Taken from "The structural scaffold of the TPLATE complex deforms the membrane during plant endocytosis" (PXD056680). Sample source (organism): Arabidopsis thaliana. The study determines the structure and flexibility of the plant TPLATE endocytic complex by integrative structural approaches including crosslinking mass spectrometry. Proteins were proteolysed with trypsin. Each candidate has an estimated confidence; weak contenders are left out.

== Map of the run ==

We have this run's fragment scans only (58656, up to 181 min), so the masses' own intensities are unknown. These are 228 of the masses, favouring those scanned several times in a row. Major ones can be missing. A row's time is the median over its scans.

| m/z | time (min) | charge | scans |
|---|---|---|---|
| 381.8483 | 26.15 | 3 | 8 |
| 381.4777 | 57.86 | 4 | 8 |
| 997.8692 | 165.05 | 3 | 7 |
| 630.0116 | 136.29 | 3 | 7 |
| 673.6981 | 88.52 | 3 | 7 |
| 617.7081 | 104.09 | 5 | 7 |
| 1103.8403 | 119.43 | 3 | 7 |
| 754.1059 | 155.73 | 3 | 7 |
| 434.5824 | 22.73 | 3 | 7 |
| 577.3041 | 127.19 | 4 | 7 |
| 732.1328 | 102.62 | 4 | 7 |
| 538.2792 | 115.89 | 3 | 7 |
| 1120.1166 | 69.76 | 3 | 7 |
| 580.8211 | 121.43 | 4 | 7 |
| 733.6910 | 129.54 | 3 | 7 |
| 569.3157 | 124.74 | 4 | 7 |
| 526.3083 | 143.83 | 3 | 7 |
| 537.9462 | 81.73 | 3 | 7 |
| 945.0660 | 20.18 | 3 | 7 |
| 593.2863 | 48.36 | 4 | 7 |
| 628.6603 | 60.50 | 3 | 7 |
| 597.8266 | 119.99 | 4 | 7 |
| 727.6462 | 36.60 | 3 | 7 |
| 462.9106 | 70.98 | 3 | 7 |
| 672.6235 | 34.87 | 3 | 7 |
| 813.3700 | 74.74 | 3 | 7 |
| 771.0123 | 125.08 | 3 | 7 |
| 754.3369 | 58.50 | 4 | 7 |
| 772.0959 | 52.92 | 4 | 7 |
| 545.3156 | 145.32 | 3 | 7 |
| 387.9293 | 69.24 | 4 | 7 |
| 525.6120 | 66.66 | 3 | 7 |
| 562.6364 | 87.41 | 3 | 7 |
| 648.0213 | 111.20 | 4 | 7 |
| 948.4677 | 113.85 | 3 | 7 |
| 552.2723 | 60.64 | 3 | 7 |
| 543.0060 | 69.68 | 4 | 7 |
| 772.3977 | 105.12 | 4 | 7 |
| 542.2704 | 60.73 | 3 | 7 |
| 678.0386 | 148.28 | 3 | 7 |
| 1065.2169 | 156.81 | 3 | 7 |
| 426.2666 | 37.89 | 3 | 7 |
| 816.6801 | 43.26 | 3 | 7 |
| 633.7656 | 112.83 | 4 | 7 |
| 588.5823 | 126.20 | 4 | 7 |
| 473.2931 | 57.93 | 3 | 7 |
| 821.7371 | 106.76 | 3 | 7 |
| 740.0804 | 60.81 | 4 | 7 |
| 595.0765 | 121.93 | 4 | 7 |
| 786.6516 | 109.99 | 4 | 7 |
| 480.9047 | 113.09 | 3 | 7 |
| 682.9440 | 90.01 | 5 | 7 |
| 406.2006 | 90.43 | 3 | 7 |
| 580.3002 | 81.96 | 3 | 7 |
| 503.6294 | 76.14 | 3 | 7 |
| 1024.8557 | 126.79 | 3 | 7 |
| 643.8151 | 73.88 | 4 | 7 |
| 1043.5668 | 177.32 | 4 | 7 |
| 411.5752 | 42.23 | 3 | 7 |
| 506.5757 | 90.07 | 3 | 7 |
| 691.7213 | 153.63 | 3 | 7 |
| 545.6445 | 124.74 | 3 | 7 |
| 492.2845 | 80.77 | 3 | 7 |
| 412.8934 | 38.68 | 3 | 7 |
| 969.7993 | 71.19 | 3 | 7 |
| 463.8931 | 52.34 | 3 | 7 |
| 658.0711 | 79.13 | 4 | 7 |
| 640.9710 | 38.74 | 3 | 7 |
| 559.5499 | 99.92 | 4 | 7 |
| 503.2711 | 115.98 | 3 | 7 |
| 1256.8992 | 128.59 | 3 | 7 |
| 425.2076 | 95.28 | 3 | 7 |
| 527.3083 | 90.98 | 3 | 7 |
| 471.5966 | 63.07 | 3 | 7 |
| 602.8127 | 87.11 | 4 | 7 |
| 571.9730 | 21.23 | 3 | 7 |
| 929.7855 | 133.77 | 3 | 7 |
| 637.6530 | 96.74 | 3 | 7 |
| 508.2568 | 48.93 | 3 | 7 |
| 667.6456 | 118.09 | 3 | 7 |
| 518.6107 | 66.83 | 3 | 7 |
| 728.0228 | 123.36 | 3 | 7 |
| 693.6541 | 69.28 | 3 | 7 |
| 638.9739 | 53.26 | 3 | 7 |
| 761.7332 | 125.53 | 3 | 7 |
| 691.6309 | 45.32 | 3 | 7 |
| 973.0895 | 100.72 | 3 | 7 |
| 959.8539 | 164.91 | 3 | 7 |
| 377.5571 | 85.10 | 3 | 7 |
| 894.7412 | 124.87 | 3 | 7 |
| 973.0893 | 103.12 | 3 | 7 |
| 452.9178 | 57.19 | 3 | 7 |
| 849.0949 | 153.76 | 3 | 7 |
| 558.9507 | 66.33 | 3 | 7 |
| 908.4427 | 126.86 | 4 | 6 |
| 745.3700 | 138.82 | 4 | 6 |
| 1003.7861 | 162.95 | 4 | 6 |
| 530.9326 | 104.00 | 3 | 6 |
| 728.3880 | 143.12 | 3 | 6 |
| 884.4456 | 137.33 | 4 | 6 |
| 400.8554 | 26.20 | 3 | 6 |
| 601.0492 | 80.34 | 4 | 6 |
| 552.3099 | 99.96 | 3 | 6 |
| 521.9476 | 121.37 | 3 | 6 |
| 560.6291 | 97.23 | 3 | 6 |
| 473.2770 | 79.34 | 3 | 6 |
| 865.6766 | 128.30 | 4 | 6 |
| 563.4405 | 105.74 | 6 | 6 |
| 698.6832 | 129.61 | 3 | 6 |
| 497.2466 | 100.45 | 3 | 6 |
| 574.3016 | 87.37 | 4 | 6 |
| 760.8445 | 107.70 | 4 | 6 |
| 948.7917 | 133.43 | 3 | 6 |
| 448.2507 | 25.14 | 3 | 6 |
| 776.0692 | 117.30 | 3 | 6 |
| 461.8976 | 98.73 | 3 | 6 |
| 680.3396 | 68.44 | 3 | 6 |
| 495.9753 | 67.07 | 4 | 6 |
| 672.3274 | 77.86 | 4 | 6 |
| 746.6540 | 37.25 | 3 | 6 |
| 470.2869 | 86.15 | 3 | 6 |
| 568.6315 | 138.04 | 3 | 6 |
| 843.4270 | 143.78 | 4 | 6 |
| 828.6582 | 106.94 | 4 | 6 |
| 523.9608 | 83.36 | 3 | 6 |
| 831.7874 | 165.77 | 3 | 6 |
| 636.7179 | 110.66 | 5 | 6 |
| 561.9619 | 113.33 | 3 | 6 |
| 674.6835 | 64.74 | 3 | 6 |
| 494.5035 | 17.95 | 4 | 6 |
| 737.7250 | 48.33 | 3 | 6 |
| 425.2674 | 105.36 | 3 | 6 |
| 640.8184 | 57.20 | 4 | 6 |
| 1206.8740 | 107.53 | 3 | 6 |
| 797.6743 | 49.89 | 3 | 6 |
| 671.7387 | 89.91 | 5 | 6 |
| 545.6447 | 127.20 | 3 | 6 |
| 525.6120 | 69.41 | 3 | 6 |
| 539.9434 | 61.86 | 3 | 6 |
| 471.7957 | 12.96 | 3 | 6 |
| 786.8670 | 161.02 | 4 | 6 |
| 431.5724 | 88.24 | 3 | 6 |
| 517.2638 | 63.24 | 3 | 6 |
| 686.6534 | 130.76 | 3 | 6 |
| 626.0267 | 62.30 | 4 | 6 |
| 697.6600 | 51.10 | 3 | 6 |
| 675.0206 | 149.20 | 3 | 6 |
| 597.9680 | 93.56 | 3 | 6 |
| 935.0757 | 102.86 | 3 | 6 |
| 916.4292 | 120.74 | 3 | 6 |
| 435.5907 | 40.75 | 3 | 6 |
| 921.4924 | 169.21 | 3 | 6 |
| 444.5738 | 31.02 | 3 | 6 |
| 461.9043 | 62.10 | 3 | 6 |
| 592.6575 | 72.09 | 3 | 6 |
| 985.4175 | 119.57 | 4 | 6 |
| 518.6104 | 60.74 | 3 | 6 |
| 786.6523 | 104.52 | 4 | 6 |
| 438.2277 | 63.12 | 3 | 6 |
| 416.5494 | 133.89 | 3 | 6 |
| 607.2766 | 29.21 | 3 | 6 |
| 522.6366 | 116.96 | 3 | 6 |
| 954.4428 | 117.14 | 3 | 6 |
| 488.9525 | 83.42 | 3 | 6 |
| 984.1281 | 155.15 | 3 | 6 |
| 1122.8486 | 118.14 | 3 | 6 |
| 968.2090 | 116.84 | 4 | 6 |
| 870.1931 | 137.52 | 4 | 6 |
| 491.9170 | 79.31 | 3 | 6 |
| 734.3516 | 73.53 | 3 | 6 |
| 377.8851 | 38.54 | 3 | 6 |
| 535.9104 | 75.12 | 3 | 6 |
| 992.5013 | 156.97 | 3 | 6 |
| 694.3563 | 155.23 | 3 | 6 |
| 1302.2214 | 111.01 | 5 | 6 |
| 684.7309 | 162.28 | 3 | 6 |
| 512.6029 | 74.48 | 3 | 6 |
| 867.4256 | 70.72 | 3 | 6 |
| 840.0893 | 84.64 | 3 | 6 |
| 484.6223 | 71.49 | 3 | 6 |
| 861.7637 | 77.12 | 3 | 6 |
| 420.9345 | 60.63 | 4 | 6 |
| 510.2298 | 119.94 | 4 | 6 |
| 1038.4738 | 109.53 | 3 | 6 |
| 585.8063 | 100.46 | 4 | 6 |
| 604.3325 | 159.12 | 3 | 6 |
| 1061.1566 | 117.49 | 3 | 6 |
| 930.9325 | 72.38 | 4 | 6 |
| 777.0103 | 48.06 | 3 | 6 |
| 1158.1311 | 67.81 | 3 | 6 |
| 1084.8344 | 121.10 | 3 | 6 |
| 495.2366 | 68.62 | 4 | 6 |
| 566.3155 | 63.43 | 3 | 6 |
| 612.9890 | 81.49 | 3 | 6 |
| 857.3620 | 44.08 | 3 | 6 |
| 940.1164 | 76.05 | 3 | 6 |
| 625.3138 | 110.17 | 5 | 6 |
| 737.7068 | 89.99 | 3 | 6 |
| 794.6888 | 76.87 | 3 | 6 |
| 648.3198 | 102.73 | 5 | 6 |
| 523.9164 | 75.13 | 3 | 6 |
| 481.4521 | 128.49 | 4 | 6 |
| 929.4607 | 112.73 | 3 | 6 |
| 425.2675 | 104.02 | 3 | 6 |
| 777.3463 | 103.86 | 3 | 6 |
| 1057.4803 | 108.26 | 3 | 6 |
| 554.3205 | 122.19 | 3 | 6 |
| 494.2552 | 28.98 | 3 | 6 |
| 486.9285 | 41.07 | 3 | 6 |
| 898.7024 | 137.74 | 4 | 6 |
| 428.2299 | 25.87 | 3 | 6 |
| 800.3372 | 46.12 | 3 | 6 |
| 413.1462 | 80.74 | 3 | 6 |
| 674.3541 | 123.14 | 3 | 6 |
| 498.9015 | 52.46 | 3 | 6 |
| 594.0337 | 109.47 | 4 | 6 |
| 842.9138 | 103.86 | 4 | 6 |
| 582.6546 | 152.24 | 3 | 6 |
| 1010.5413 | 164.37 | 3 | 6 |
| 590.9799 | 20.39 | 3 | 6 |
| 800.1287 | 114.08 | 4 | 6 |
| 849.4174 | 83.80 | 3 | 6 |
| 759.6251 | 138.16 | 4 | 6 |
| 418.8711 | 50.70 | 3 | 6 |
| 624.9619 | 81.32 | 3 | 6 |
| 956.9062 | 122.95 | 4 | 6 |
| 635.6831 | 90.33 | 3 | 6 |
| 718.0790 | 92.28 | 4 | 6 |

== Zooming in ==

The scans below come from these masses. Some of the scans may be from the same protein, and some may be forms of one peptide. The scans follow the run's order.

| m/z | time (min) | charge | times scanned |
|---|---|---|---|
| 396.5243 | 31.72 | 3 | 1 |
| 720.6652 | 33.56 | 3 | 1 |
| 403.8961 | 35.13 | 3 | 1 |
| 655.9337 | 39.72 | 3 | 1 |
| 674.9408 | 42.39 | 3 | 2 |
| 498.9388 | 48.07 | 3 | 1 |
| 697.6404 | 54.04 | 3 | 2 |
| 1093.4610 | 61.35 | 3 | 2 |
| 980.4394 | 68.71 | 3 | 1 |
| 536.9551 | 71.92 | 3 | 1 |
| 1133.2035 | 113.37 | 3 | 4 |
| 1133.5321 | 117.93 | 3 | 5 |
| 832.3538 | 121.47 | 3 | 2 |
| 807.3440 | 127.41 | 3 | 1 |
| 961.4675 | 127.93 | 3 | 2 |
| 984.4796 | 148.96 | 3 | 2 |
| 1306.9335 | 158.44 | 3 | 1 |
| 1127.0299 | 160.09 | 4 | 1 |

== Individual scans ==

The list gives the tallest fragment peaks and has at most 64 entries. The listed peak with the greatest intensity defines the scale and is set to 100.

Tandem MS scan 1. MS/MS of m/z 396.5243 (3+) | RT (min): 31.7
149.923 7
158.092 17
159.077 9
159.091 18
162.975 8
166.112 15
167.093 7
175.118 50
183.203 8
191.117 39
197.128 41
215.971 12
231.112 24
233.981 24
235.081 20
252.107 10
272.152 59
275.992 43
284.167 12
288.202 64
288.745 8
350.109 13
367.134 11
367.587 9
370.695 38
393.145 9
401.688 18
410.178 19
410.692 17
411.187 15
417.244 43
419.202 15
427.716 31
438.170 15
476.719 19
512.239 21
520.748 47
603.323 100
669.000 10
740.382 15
Top candidate: FADNHWELR 99%
From: Transcription initiation factor TFIID subunit 6 (TAF6, Q9MAU3)
Peak annotations: 603.323 y4, 288.202 y2, 175.118 y1, 520.748 y8²⁺, 417.244 y3, 191.117 a2, 370.695 y5²⁺, 427.716 y6²⁺, 512.239 y8-NH3²⁺, 476.719 y7-NH3²⁺, 159.091 imm(W), 158.092 y1-NH3, 419.202 y6-NH3²⁺, 740.382 y5, 438.170 internal-ADNH, 367.134 internal-DNH, 252.107 internal-NH

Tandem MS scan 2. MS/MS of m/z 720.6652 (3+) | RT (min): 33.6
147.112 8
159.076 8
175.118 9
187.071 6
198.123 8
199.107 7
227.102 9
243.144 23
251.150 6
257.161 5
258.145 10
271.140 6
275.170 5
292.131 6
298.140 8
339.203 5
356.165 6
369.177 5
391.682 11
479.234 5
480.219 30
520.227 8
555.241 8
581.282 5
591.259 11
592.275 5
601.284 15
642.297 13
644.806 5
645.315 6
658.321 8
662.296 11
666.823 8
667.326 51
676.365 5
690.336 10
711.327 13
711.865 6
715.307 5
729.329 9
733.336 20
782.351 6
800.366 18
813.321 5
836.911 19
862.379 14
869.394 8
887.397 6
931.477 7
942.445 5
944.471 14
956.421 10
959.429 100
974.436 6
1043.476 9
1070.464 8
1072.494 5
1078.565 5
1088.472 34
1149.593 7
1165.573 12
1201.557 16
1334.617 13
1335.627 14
Top candidate: HLGNGYSASSNLPEAAADEEK 99%
From: Calcium-binding EF hand family protein (ATEH1, Q9LM78)
Peak annotations: 959.429 y9, 1088.472 b11, 480.219 y9²⁺, 733.336 y7, 800.366 b8, 1201.557 b12, 601.284 b12²⁺, 862.379 y8, 642.297 b6, 711.327 b7-H2O, 391.682 b8-H2O²⁺, 662.296 y6, 591.259 y5, 258.145 y2-H2O, 956.421 b10-H2O, 729.329 b7, 227.102 internal-PE, 159.076 internal-SA, 298.140 internal-PEA, 555.241 internal-PEAAAD, 147.112 y1, 869.394 b9-H2O, 520.227 y4, 1070.464 b11-H2O, 199.107 internal-PE-CO, 356.165 b7-H2O²⁺, 887.397 b9, 187.071 internal-AD, 251.150 b2, 974.436 b10, 782.351 b8-H2O, 592.275 b12-H2O²⁺, 479.234 b5, 369.177 internal-PEAA

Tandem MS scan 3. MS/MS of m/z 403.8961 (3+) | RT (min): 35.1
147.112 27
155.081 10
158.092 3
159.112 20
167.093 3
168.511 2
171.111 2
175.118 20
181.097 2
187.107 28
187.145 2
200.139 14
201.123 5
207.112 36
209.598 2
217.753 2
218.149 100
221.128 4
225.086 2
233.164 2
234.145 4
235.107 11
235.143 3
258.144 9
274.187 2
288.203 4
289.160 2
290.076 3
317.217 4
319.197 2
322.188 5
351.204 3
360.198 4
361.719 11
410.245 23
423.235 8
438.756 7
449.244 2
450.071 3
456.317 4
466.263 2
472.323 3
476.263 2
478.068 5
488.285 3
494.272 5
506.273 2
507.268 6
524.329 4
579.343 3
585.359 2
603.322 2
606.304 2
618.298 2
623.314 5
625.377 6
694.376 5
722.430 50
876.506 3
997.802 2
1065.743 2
Top candidate: AYVGPPTLHVR 99%
From: Pachytene checkpoint protein 2 homolog (PCH2, Q8H1F9)
Peak annotations: 722.430 y6, 207.112 a2, 410.245 y7²⁺, 175.118 y1, 235.107 b2, 361.719 y6²⁺, 438.756 y8²⁺, 625.377 y5, 524.329 y4, 876.506 y8, 158.092 y1-NH3, 488.285 y9²⁺, 351.204 internal-VGPP, 274.187 y2

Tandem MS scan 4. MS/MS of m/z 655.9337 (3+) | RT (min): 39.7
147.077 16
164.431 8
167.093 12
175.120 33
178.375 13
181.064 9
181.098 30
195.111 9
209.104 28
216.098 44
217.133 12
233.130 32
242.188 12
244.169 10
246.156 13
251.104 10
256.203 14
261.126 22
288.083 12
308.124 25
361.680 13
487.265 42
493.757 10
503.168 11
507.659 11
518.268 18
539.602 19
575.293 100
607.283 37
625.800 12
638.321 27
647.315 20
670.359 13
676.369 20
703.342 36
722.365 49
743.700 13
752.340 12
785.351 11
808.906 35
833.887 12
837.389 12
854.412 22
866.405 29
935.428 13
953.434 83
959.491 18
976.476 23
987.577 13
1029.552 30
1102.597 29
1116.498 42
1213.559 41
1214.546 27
Top candidate: SQDGDYFGSGDDFGGNTAR 90%
From: Calcium-binding EF hand family protein (ATEH1, Q9LM78)
Peak annotations: 575.293 y6, 722.365 y7, 216.098 b2, 175.120 y1, 518.268 y5, 246.156 y2, 361.680 y7²⁺, 837.389 y8, 288.083 internal-DGD, 503.168 b5

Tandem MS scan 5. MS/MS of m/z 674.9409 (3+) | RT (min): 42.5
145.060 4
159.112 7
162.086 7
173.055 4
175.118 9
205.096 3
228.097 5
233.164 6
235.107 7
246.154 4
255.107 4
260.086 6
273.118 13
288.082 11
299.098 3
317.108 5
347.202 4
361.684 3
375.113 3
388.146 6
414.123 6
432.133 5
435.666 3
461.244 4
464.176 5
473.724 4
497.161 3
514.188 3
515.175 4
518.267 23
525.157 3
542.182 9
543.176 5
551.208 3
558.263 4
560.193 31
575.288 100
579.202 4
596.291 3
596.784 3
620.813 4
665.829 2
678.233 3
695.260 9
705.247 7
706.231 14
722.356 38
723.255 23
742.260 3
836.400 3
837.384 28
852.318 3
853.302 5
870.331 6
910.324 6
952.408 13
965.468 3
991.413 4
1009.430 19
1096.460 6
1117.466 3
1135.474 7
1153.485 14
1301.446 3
Against scan 4, the neutral mass is about 57.02 Da heavier. Recurring here: that scan's y1, y2, y5, y6, y7, y7²⁺ and y8. Shifted by that mass: scan 4's b2 to 273.118, b5 to 560.193.
Top candidate: [Carbamidomethyl]-SQDGDYFGSGDDFGGNTAR 85%
From: Calcium-binding EF hand family protein (ATEH1, Q9LM78)
Peak annotations: 575.288 y6, 722.356 y7, 560.193 b5, 837.384 y8, 518.267 y5, 723.255 b6, 1009.430 y10, 706.231 b6-NH3, 1153.485 y12, 952.408 y9, 273.118 b2, 288.082 internal-DGD, 695.260 a6, 175.118 y1, 542.182 b5-H2O, 1135.474 y12-H2O, 705.247 b6-H2O, 1096.460 y11, 388.146 b3, 260.086 internal-SGD, 910.324 b8-NH3, 870.331 b7, 853.302 b7-NH3, 317.108 internal-GSGD, 255.107 b2-H2O, 347.202 y3, 558.263 y6-NH3, 461.244 y4, 145.060 b1, 246.154 y2, 991.413 y10-H2O, 173.055 internal-DG, 361.684 y7²⁺, 375.113 internal-SGDD, 1301.446 b12, 205.096 internal-FG, 852.318 b7-H2O

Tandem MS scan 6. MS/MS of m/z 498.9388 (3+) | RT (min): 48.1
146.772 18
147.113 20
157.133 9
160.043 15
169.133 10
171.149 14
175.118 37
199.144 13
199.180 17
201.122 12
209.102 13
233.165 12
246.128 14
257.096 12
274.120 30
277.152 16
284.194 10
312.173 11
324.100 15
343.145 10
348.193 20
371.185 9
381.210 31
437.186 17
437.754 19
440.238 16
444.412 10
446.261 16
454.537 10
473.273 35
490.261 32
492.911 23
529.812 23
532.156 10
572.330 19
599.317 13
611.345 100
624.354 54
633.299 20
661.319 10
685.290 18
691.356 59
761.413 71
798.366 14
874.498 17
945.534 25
Top candidate: LC[Carbamidomethyl]YLALHALQHR 99%
From: Amidophosphoribosyltransferase 1, chloroplastic (ASE1, Q9SI61) (or a close relative)
Peak annotations: 611.345 y10²⁺, 761.413 y6, 691.356 y11²⁺, 624.354 y5, 175.118 y1, 473.273 y8²⁺, 381.210 y6²⁺, 274.120 b2, 945.534 y8, 529.812 y9²⁺, 348.193 internal-YLA, 437.754 y7²⁺, 874.498 y7, 437.186 b3, 277.152 internal-YL, 440.238 y3, 324.100 internal-C[Carbamidomethyl]Y, 246.128 a2, 209.102 internal-HA, 312.173 y2

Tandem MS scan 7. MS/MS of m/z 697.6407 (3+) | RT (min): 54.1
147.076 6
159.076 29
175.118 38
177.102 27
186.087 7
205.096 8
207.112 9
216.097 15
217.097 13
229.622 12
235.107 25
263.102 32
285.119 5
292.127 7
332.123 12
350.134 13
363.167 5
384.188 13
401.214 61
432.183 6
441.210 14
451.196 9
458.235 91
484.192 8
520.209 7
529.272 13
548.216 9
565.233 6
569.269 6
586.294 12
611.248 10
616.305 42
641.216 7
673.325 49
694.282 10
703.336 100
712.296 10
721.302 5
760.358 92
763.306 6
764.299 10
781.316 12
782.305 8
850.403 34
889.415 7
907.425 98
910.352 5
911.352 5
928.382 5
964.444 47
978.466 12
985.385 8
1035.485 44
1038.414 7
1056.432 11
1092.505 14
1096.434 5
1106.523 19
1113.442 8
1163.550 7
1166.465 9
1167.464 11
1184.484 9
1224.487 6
Top candidate: FDSFNTSE[Carbamidomethyl]AGAGFSSQPER 65%; FDSFNTSEAGAGFSSQPE[Carbamidomethyl]R 5%
The site of the modification is ambiguous.
From: Calcium-binding EF hand family protein (ATEH1, Q9LM78), if the peptide is right
Peak annotations for the first candidate: 703.336 y6, 907.425 y8, 401.214 y3, 1035.485 y10, 616.305 y5, 175.118 y1, 850.403 y7, 263.102 b2, 177.102 internal-GF-CO, 235.107 a2, 1106.523 y11, 216.097 internal-NT, 350.134 b3, 384.188 y3-NH3, 529.272 y4, 332.123 b3-H2O, 978.466 y9, 781.316 b7-H2O, 1167.464 b11-NH3, 1056.432 b9, 611.248 b5, 694.282 b6-H2O, 712.296 b6, 1166.465 b11-H2O, 1184.484 b11, 205.096 internal-GF, 985.385 b8, 1113.442 b10, 782.305 b7-NH3, 186.087 internal-GAG, 1038.414 b9-H2O, 889.415 y8-H2O, 292.127 internal-GFS, 1224.487 b12-NH3, 363.167 internal-FNT

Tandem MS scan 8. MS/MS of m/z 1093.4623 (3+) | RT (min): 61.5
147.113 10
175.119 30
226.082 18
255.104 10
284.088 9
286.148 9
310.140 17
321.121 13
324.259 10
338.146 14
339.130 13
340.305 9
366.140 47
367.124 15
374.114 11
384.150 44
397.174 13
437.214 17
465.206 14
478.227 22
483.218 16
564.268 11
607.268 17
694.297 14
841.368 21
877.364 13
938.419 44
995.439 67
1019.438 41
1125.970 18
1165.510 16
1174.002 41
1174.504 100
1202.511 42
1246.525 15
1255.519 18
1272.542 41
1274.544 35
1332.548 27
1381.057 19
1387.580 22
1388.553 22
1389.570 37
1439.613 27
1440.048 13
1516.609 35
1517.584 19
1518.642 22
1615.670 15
Top candidate: ENGTVDDGSGPPDSPTHVEDNYGPFSETSDR 99%
From: Calcium-binding EF hand family protein (ATEH1, Q9LM78)
Peak annotations: 1174.504 y21²⁺ isotope, 995.439 y9, 938.419 y8, 384.150 b4-H2O, 1202.511 y22²⁺, 1019.438 y18²⁺, 1174.002 y21²⁺, 1272.542 y11, 1389.570 y26²⁺, 1274.544 y24²⁺, 1516.609 y13, 175.119 y1, 478.227 y4, 1387.580 y12, 841.368 y7, 1381.057 y26-NH3²⁺, 226.082 b2-H2O, 1255.519 y11-NH3, 607.268 y5, 310.140 internal-PPD, 483.218 b5-H2O, 1615.670 y14, 694.297 y6, 284.088 b3-NH3

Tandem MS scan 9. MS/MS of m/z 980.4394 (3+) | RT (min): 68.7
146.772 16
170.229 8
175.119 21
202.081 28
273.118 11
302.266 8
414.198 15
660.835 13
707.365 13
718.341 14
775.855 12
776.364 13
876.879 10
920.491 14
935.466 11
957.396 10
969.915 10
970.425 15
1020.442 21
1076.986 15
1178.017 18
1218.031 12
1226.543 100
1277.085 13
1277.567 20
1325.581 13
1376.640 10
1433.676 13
Top candidate: SNANTPSDITGESDDDREDIFAAANSAR 99%
From: Uncharacterized protein (AXX17_At5g21780, A0A178UM03)
Peak annotations: 1226.543 y23²⁺, 202.081 b2, 1020.442 y19²⁺, 175.119 y1, 1178.017 y22²⁺, 970.425 y18²⁺ isotope, 1076.986 y20²⁺, 718.341 y13²⁺, 920.491 y9, 1325.581 y25-NH3²⁺, 660.835 y12²⁺, 1277.085 y24²⁺, 1218.031 y23-NH3²⁺, 775.855 y14²⁺, 273.118 b3, 969.915 y18²⁺, 876.879 y16²⁺

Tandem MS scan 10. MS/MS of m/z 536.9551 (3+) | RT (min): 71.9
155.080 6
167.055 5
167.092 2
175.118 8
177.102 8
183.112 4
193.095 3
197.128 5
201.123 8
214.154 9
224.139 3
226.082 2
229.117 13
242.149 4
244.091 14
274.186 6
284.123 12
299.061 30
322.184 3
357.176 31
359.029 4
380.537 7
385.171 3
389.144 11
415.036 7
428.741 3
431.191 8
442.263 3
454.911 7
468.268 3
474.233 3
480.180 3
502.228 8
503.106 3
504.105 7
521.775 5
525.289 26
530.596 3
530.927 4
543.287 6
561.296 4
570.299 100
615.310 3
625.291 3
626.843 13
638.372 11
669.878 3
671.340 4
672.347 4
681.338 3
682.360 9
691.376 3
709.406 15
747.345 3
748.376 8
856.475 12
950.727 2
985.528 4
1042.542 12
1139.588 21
Top candidate: LDQLPGEFAIGH[Carbamidomethyl]VR 90%
From: Amidophosphoribosyltransferase 1, chloroplastic (ASE1, Q9SI61)
Peak annotations: 570.299 y10²⁺, 357.176 b3, 525.289 y4, 1139.588 y10, 709.406 y6, 244.091 internal-DQ, 229.117 b2, 626.843 y11²⁺, 1042.542 y9, 856.475 y7, 284.123 internal-PGE, 638.372 y5, 682.360 y12-NH3²⁺, 214.154 internal-QL-CO, 175.118 y1, 201.123 a2, 748.376 y13²⁺, 431.191 internal-PGEF, 502.228 internal-PGEFA, 155.080 internal-PG, 274.186 y2, 521.775 y9²⁺, 985.528 y8, 561.296 y10-H2O²⁺, 242.149 internal-QL, 468.268 y3, 428.741 y7²⁺, 615.310 internal-PGEFAI

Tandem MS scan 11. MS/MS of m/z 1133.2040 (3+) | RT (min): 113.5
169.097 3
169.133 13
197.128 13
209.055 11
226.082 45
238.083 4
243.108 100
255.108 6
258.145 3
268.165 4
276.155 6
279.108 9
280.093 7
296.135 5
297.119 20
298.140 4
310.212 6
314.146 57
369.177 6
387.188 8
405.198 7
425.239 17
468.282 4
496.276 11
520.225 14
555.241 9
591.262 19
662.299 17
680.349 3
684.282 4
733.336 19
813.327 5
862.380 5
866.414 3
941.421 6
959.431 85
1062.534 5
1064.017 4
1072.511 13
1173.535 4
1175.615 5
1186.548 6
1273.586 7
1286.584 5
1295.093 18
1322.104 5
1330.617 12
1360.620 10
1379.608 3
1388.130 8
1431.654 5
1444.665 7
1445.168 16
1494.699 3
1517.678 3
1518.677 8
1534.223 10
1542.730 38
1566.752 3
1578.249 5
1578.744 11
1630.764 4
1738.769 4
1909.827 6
Compared with scan 2, this peptide measures about 1237.62 Da heavier. Recurring here: scan 2's y4, y5, y6, y7, y8 and y9.
Top candidate: NQAPVLDAPFANHLGNGYSASSNLPEAAADEEK 99%
From: Calcium-binding EF hand family protein (ATEH1, Q9LM78)
Peak annotations: 243.108 b2, 959.431 y9, 314.146 b3, 226.082 b2-NH3, 1542.730 y30²⁺, 297.119 b3-NH3, 591.262 y5, 733.336 y7, 1295.093 y25²⁺, 425.239 internal-PVLD, 662.299 y6, 1445.168 y28²⁺ isotope, 520.225 y4, 197.128 internal-PV, 169.133 internal-PV-CO, 1072.511 y10, 1330.617 y26²⁺, 496.276 internal-PVLDA, 1578.744 y31²⁺ isotope, 1360.620 y13, 1534.223 y30-NH3²⁺, 555.241 internal-PEAAAD, 1518.677 y15, 387.188 y3-H2O, 1388.130 y27²⁺, 1444.665 y28²⁺, 405.198 y3, 1273.586 y12, 276.155 y2, 941.421 y9-H2O, 310.212 internal-PVL, 369.177 internal-PEAA, 1186.548 y11, 1909.827 y19, 1322.104 y26-NH3²⁺, 1578.249 y31²⁺, 296.135 y5²⁺, 862.380 y8, 1286.584 y25-NH3²⁺, 1431.654 y14, 298.140 internal-PEA, 268.165 internal-APV, 1738.769 y17, 680.349 internal-PFANHL, 169.097 internal-AP, 1379.608 y27-NH3²⁺, 258.145 y2-H2O

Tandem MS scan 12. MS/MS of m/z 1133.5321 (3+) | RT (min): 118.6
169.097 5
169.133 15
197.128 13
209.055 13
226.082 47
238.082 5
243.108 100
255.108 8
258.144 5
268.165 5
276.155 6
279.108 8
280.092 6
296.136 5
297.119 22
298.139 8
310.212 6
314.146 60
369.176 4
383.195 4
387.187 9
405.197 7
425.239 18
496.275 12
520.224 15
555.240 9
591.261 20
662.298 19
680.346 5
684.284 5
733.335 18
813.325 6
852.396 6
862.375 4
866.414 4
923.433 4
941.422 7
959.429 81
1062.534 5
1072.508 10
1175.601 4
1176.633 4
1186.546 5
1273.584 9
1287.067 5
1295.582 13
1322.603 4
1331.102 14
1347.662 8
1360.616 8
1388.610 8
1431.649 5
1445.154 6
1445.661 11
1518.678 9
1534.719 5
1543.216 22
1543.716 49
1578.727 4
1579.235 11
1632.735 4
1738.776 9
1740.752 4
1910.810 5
Compared with scan 11, the neutral mass is about 0.98 Da heavier. Recurring here: that scan's y9, y10, y11, y12, y13, y14, y15 and y17. Moved by the same mass, divided by the ion's charge: that scan's y19 to 1910.810, y25²⁺ to 1295.582, y26²⁺ to 1331.102, y27²⁺ to 1388.610, y28²⁺ to 1445.154.
Top candidate: NQAPVLDAPFANHLGN[Deamidated]GYSASSNLPEAAADEEK 90%
From: Calcium-binding EF hand family protein (ATEH1, Q9LM78)
Peak annotations: 243.108 b2, 959.429 y9, 314.146 b3, 1543.716 y30²⁺ isotope, 226.082 b2-NH3, 1543.216 y30²⁺, 297.119 b3-NH3, 591.261 y5, 662.298 y6, 733.335 y7, 425.239 internal-PVLD, 169.133 internal-PV-CO, 520.224 y4, 1331.102 y26²⁺, 197.128 internal-PV, 1295.582 y25²⁺, 496.275 internal-PVLDA, 1579.235 y31²⁺ isotope, 1445.661 y28²⁺ isotope, 1072.508 y10, 387.187 y3-H2O, 1273.584 y12, 1738.776 y17, 555.240 internal-PEAAAD, 1518.678 y15, 1388.610 y27²⁺, 298.139 internal-PEA, 1360.616 y13, 941.422 y9-H2O, 405.197 y3, 276.155 y2, 310.212 internal-PVL, 1445.154 y28²⁺, 296.136 y5²⁺, 1431.649 y14, 1287.067 y25-NH3²⁺, 1534.719 y30-NH3²⁺, 169.097 internal-AP, 1186.546 y11, 680.346 internal-PFANHL, 258.144 y2-H2O, 268.165 internal-APV, 1910.810 y19, 862.375 y8, 369.176 internal-PEAA, 1578.727 y31²⁺, 1322.603 y26-NH3²⁺

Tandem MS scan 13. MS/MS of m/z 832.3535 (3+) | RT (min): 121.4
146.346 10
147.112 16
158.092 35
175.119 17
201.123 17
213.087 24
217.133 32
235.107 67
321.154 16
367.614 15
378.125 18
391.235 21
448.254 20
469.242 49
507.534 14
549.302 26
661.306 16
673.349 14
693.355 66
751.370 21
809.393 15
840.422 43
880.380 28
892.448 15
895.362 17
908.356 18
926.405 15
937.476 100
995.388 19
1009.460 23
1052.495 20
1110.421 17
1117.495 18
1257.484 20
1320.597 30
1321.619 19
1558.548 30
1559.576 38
Top candidate: [Carbamidomethyl]-DFSGSHGYSFDDADPFGSTGPFK 35%; DFSGSH[Carbamidomethyl]GYSFDDADPFGSTGPFK 30%
The site of the modification is ambiguous.
From: Calcium-binding EF hand family protein (ATEH1, Q9LM78), if the peptide is right
Peak annotations for the first candidate: 937.476 y9, 235.107 internal-FS, 693.355 y7, 469.242 y9²⁺, 840.422 y8, 549.302 y5, 213.087 internal-DP, 391.235 y3, 448.254 y4, 1052.495 y10, 1257.484 b11, 995.388 b9, 908.356 b8, 147.112 y1

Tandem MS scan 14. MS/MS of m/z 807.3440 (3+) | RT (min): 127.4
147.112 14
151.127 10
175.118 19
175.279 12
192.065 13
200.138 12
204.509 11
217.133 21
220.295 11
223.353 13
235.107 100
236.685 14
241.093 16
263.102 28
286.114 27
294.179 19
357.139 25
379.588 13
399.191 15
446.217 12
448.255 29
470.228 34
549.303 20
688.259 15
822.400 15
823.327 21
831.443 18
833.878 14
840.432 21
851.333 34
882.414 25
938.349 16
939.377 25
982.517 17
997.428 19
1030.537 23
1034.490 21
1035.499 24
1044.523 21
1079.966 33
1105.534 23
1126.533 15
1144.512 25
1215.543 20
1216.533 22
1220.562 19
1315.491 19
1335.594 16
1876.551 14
Top candidate: DFSGSHGYSFDDAD[Dehydrated]PFGSTGPFK 65%; DFSGSHGYSFDDADPFGS[Dehydrated]TGPFK 15%
The site of the modification is ambiguous.
From: Calcium-binding EF hand family protein (ATEH1, Q9LM78)
Peak annotations for the first candidate: 235.107 a2, 851.333 b8, 448.255 y4, 263.102 b2, 1035.499 y10 isotope, 1105.534 y11, 1034.490 y10, 840.432 y8, 549.303 y5, 1220.562 y12, 1315.491 b12, 294.179 y2, 938.349 b9, 1335.594 y13, 822.400 y8-H2O, 688.259 b7, 147.112 y1

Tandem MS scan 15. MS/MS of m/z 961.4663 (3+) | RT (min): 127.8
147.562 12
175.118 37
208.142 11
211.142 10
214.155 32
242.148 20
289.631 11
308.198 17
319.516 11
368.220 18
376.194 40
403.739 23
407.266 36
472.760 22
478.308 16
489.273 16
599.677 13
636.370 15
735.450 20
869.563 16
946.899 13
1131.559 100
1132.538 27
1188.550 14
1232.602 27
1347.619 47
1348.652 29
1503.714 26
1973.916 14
Top candidate: [Carbamidomethyl]-IASPPIVASC[Carbamidomethyl]YYGVDTPSSEELISNR 30%
From: Amidophosphoribosyltransferase 1, chloroplastic (ASE1, Q9SI61), if the peptide is right
Peak annotations: 1131.559 y10, 1347.619 y12, 376.194 y3, 175.118 y1, 214.155 a2, 1232.602 y11, 1503.714 y14, 242.148 b2, 489.273 y4, 636.370 b6, 211.142 internal-PI

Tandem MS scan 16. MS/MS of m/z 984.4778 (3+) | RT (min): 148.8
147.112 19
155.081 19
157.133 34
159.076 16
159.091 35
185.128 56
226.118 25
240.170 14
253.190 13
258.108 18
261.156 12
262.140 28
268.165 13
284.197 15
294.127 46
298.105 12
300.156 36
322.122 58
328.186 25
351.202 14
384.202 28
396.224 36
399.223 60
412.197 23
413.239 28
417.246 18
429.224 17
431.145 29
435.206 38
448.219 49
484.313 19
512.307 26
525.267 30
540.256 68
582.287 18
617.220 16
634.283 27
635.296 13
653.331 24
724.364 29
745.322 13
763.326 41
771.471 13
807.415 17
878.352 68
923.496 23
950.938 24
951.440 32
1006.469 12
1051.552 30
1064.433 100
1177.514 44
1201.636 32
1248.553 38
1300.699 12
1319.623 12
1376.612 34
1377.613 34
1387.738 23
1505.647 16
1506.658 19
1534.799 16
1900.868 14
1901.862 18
Top candidate: ALVDLPAGWQPGIQEGAALWDEE[Carbamidomethyl]WDK 85%
From: Calcium-binding EF hand family protein (ATEH1, Q9LM78)
Peak annotations: 1064.433 y7, 540.256 internal-PAGWQ, 878.352 y6, 399.223 b4, 185.128 b2, 448.219 y3, 1177.514 y8, 763.326 y5, 1248.553 y9, 396.224 internal-QPGI, 159.091 imm(W), 1377.613 y11 isotope, 1376.612 y11, 157.133 a2, 951.440 y16²⁺ isotope, 525.267 internal-PGIQE, 1051.552 b10, 262.140 y2, 634.283 y4, 512.307 b5, 328.186 internal-LVD, 226.118 internal-QP, 950.938 y16²⁺, 923.496 b9, 412.197 internal-WQP, 147.112 y1, 155.081 internal-PG, 1506.658 y12 isotope, 484.313 a5, 582.287 internal-PGIQEG, 258.108 internal-QE, 1901.862 y16 isotope, 617.220 internal-WDEE[Carbamidomethyl], 1505.647 y12, 284.197 b3, 1900.868 y16, 268.165 internal-PGI, 745.322 y5-H2O, 1300.699 b13-H2O

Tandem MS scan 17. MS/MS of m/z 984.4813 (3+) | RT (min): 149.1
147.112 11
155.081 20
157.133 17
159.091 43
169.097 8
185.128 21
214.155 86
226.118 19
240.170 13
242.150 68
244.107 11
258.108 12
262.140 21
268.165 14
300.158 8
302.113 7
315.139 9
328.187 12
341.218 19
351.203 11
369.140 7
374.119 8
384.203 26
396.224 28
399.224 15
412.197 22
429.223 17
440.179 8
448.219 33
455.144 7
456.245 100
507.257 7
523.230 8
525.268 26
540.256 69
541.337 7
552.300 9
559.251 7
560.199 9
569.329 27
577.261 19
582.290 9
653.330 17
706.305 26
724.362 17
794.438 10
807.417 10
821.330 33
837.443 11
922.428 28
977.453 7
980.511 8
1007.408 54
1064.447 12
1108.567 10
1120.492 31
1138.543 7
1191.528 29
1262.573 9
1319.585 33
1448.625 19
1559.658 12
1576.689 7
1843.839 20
Same precursor as scan 16 and at about the same time. A modification may sit on another residue here, which would move the fragments between the two sites. The peaks in common include scan 16's y1, y2 and y3.
Top candidate: [Carbamidomethyl]-ALVDLPAGWQPGIQEGAALWDEEWDK 70%
From: Calcium-binding EF hand family protein (ATEH1, Q9LM78), if the peptide is right
Peak annotations: 456.245 b4, 214.155 a2, 540.256 internal-PAGWQ, 242.150 b2, 1007.408 y7, 159.091 imm(W), 821.330 y6, 1319.585 y11, 448.219 y3, 1120.492 y8, 1191.528 y9, 922.428 y16²⁺, 396.224 internal-QPGI, 569.329 b5, 525.268 internal-PGIQE, 706.305 y5, 412.197 internal-WQP, 185.128 internal-AL, 262.140 y2, 155.081 internal-PG, 1843.839 y16, 577.261 y4, 1448.625 y12, 341.218 b3, 226.118 internal-QP, 157.133 internal-AL-CO, 268.165 internal-PGI, 1559.658 y13-NH3, 258.108 internal-QE, 328.187 internal-LVD, 147.112 y1, 244.107 internal-GW, 794.438 b8, 1108.567 b10, 1262.573 y10, 582.290 internal-PGIQEG, 560.199 internal-WDEE, 169.097 internal-PA, 374.119 internal-DEE, 980.511 b9, 1576.689 y13, 977.453 y17-H2O²⁺, 541.337 a5, 559.251 y4-H2O, 302.113 internal-WD

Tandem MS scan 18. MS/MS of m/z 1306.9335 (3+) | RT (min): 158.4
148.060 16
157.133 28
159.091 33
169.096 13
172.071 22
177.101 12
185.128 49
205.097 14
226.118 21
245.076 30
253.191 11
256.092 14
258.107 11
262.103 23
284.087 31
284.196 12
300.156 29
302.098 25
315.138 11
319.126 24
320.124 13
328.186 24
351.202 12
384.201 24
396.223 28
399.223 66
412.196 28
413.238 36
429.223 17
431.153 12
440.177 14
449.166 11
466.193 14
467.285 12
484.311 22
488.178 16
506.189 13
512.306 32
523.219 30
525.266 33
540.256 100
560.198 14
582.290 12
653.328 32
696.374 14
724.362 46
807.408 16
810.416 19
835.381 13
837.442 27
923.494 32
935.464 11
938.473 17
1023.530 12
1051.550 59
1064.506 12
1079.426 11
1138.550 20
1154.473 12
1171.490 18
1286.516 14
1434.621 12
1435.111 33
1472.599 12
Compared with scan 16, the neutral mass is about 967.37 Da heavier. The peaks in common include scan 16's b2, b3, b4, b5, b9 and b10. Shifted by that mass, divided by the ion's charge: scan 16's y16²⁺ to 1434.621 (y25²⁺ here).
Top candidate: ALVDLPAGWQPGIQEGAALWDEEWDKFEDEGFGNE 90%
From: Calcium-binding EF hand family protein (ATEH1, Q9LM78)
Peak annotations: 540.256 internal-PAGWQ, 399.223 b4, 1051.550 b10, 185.128 b2, 159.091 imm(W), 1435.111 y25²⁺ isotope, 525.266 internal-PGIQE, 923.494 b9, 512.306 b5, 245.076 y2-NH3, 523.219 y5, 412.196 internal-WQP, 396.223 internal-QPGI, 157.133 a2, 302.098 y3-NH3, 328.186 internal-LVD, 319.126 y3, 262.103 y2, 484.311 a5, 226.118 internal-PAG, 1171.490 y10, 148.060 y1, 466.193 y4, 1286.516 y11, 560.198 internal-WDEE, 506.189 y5-NH3, 582.290 internal-PGIQEG, 1154.473 y10-NH3, 431.153 internal-WDE, 1434.621 y25²⁺, 284.196 b3, 1472.599 y12, 449.166 y4-NH3, 258.107 internal-EGA

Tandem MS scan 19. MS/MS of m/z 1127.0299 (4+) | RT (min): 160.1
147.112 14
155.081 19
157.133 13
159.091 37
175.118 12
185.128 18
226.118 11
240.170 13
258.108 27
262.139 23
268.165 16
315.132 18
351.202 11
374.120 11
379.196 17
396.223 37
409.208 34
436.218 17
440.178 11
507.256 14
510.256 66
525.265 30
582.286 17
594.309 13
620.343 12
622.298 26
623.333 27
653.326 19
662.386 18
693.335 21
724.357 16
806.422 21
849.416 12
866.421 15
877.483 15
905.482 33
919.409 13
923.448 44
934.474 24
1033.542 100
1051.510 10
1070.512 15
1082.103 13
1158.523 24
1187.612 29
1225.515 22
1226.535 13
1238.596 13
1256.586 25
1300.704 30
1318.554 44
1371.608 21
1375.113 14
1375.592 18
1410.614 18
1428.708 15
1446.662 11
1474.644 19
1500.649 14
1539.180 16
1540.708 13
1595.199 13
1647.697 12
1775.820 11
Compared with scan 16, this peptide measures about 1553.68 Da heavier. The peaks in common include scan 16's b2, y1 and y2.
Top candidate: ALVD[Dehydrated]LPAGWQPGIQEGAALWDEEWDKFEDEGFGNEITFDK 80%
From: Calcium-binding EF hand family protein (ATEH1, Q9LM78), if the peptide is right
Peak annotations: 1033.542 b10, 510.256 y4, 1318.554 y21²⁺, 923.448 y8, 396.223 internal-QPGI, 159.091 imm(W), 409.208 y3, 905.482 b9, 1300.704 b13, 525.265 internal-PGIQE, 1187.612 b12, 623.333 y5, 258.108 internal-QE, 1256.586 y11, 262.139 y2, 1225.515 y20²⁺, 1371.608 y12, 155.081 internal-PG, 1474.644 y25²⁺, 315.132 internal-QEG, 185.128 b2, 662.386 b7, 1410.614 y23²⁺, 582.286 internal-PGIQEG, 379.196 internal-D[Dehydrated]LPA, 268.165 internal-PGI, 1539.180 y26²⁺, 1070.512 y9, 866.421 y7, 1500.649 y13, 1375.113 y22²⁺, 147.112 y1, 157.133 a2, 1647.697 y14, 374.120 internal-DEE, 226.118 internal-QP, 1775.820 y15

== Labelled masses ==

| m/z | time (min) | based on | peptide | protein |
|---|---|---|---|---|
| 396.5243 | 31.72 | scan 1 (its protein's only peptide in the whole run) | FADNHWELR | TAF6 (rests on one peptide) |
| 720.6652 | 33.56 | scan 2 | HLGNGYSASSNLPEAAADEEK | ATEH1 |
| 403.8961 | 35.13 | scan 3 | AYVGPPTLHVR | PCH2 |
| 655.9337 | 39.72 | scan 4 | SQDGDYFGSGDDFGGNTAR | ATEH1 |
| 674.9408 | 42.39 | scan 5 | [Carbamidomethyl]-SQDGDYFGSGDDFGGNTAR | ATEH1 |
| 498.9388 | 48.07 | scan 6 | LC[Carbamidomethyl]YLALHALQHR | ASE1 (or a close relative) |
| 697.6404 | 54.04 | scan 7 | FDSFNTSE[Carbamidomethyl]AGAGFSSQPER (uncertain) | ATEH1, if the peptide is right |
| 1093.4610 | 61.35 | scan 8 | ENGTVDDGSGPPDSPTHVEDNYGPFSETSDR | ATEH1 |
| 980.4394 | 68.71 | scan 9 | SNANTPSDITGESDDDREDIFAAANSAR | Uncharacterized protein (A0A178UM03) |
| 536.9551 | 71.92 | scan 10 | LDQLPGEFAIGH[Carbamidomethyl]VR | ASE1 |
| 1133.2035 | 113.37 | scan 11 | NQAPVLDAPFANHLGNGYSASSNLPEAAADEEK | ATEH1 |
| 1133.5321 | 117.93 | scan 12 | NQAPVLDAPFANHLGN[Deamidated]GYSASSNLPEAAADEEK | ATEH1 |
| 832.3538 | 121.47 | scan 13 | [Carbamidomethyl]-DFSGSHGYSFDDADPFGSTGPFK (only a guess) | ATEH1, if the peptide is right |
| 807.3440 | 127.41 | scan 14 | DFSGSHGYSFDDAD[Dehydrated]PFGSTGPFK (site uncertain) | ATEH1 |
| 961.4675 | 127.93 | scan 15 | [Carbamidomethyl]-IASPPIVASC[Carbamidomethyl]YYGVDTPSSEELISNR (only a guess) | ASE1, if the peptide is right |
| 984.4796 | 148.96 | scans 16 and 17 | ALVDLPAGWQPGIQEGAALWDEE[Carbamidomethyl]WDK | ATEH1 |
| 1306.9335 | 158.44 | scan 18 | ALVDLPAGWQPGIQEGAALWDEEWDKFEDEGFGNE | ATEH1 |
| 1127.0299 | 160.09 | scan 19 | ALVD[Dehydrated]LPAGWQPGIQEGAALWDEEWDKFEDEGFGNEITFDK (uncertain) | ATEH1, if the peptide is right |

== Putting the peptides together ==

- Scans 2, 4, 5, 8, 11, 12, 14, 16 and 18: 7 peptides of Calcium-binding EF hand family protein (ATEH1, Q9LM78). These scans cover residues 508-540, 678-712, 728-758, 826-844 and 980-1002 of its 1019 residues. Scans 7, 13, 17 and 19 may belong here too.
- Scans 6 and 10: 2 peptides of Amidophosphoribosyltransferase 1, chloroplastic (ASE1, Q9SI61). These scans cover residues 105-116 and 150-163 of its 566 residues. 1 of the peptides could also come from a close relative. Scan 15 may belong here too.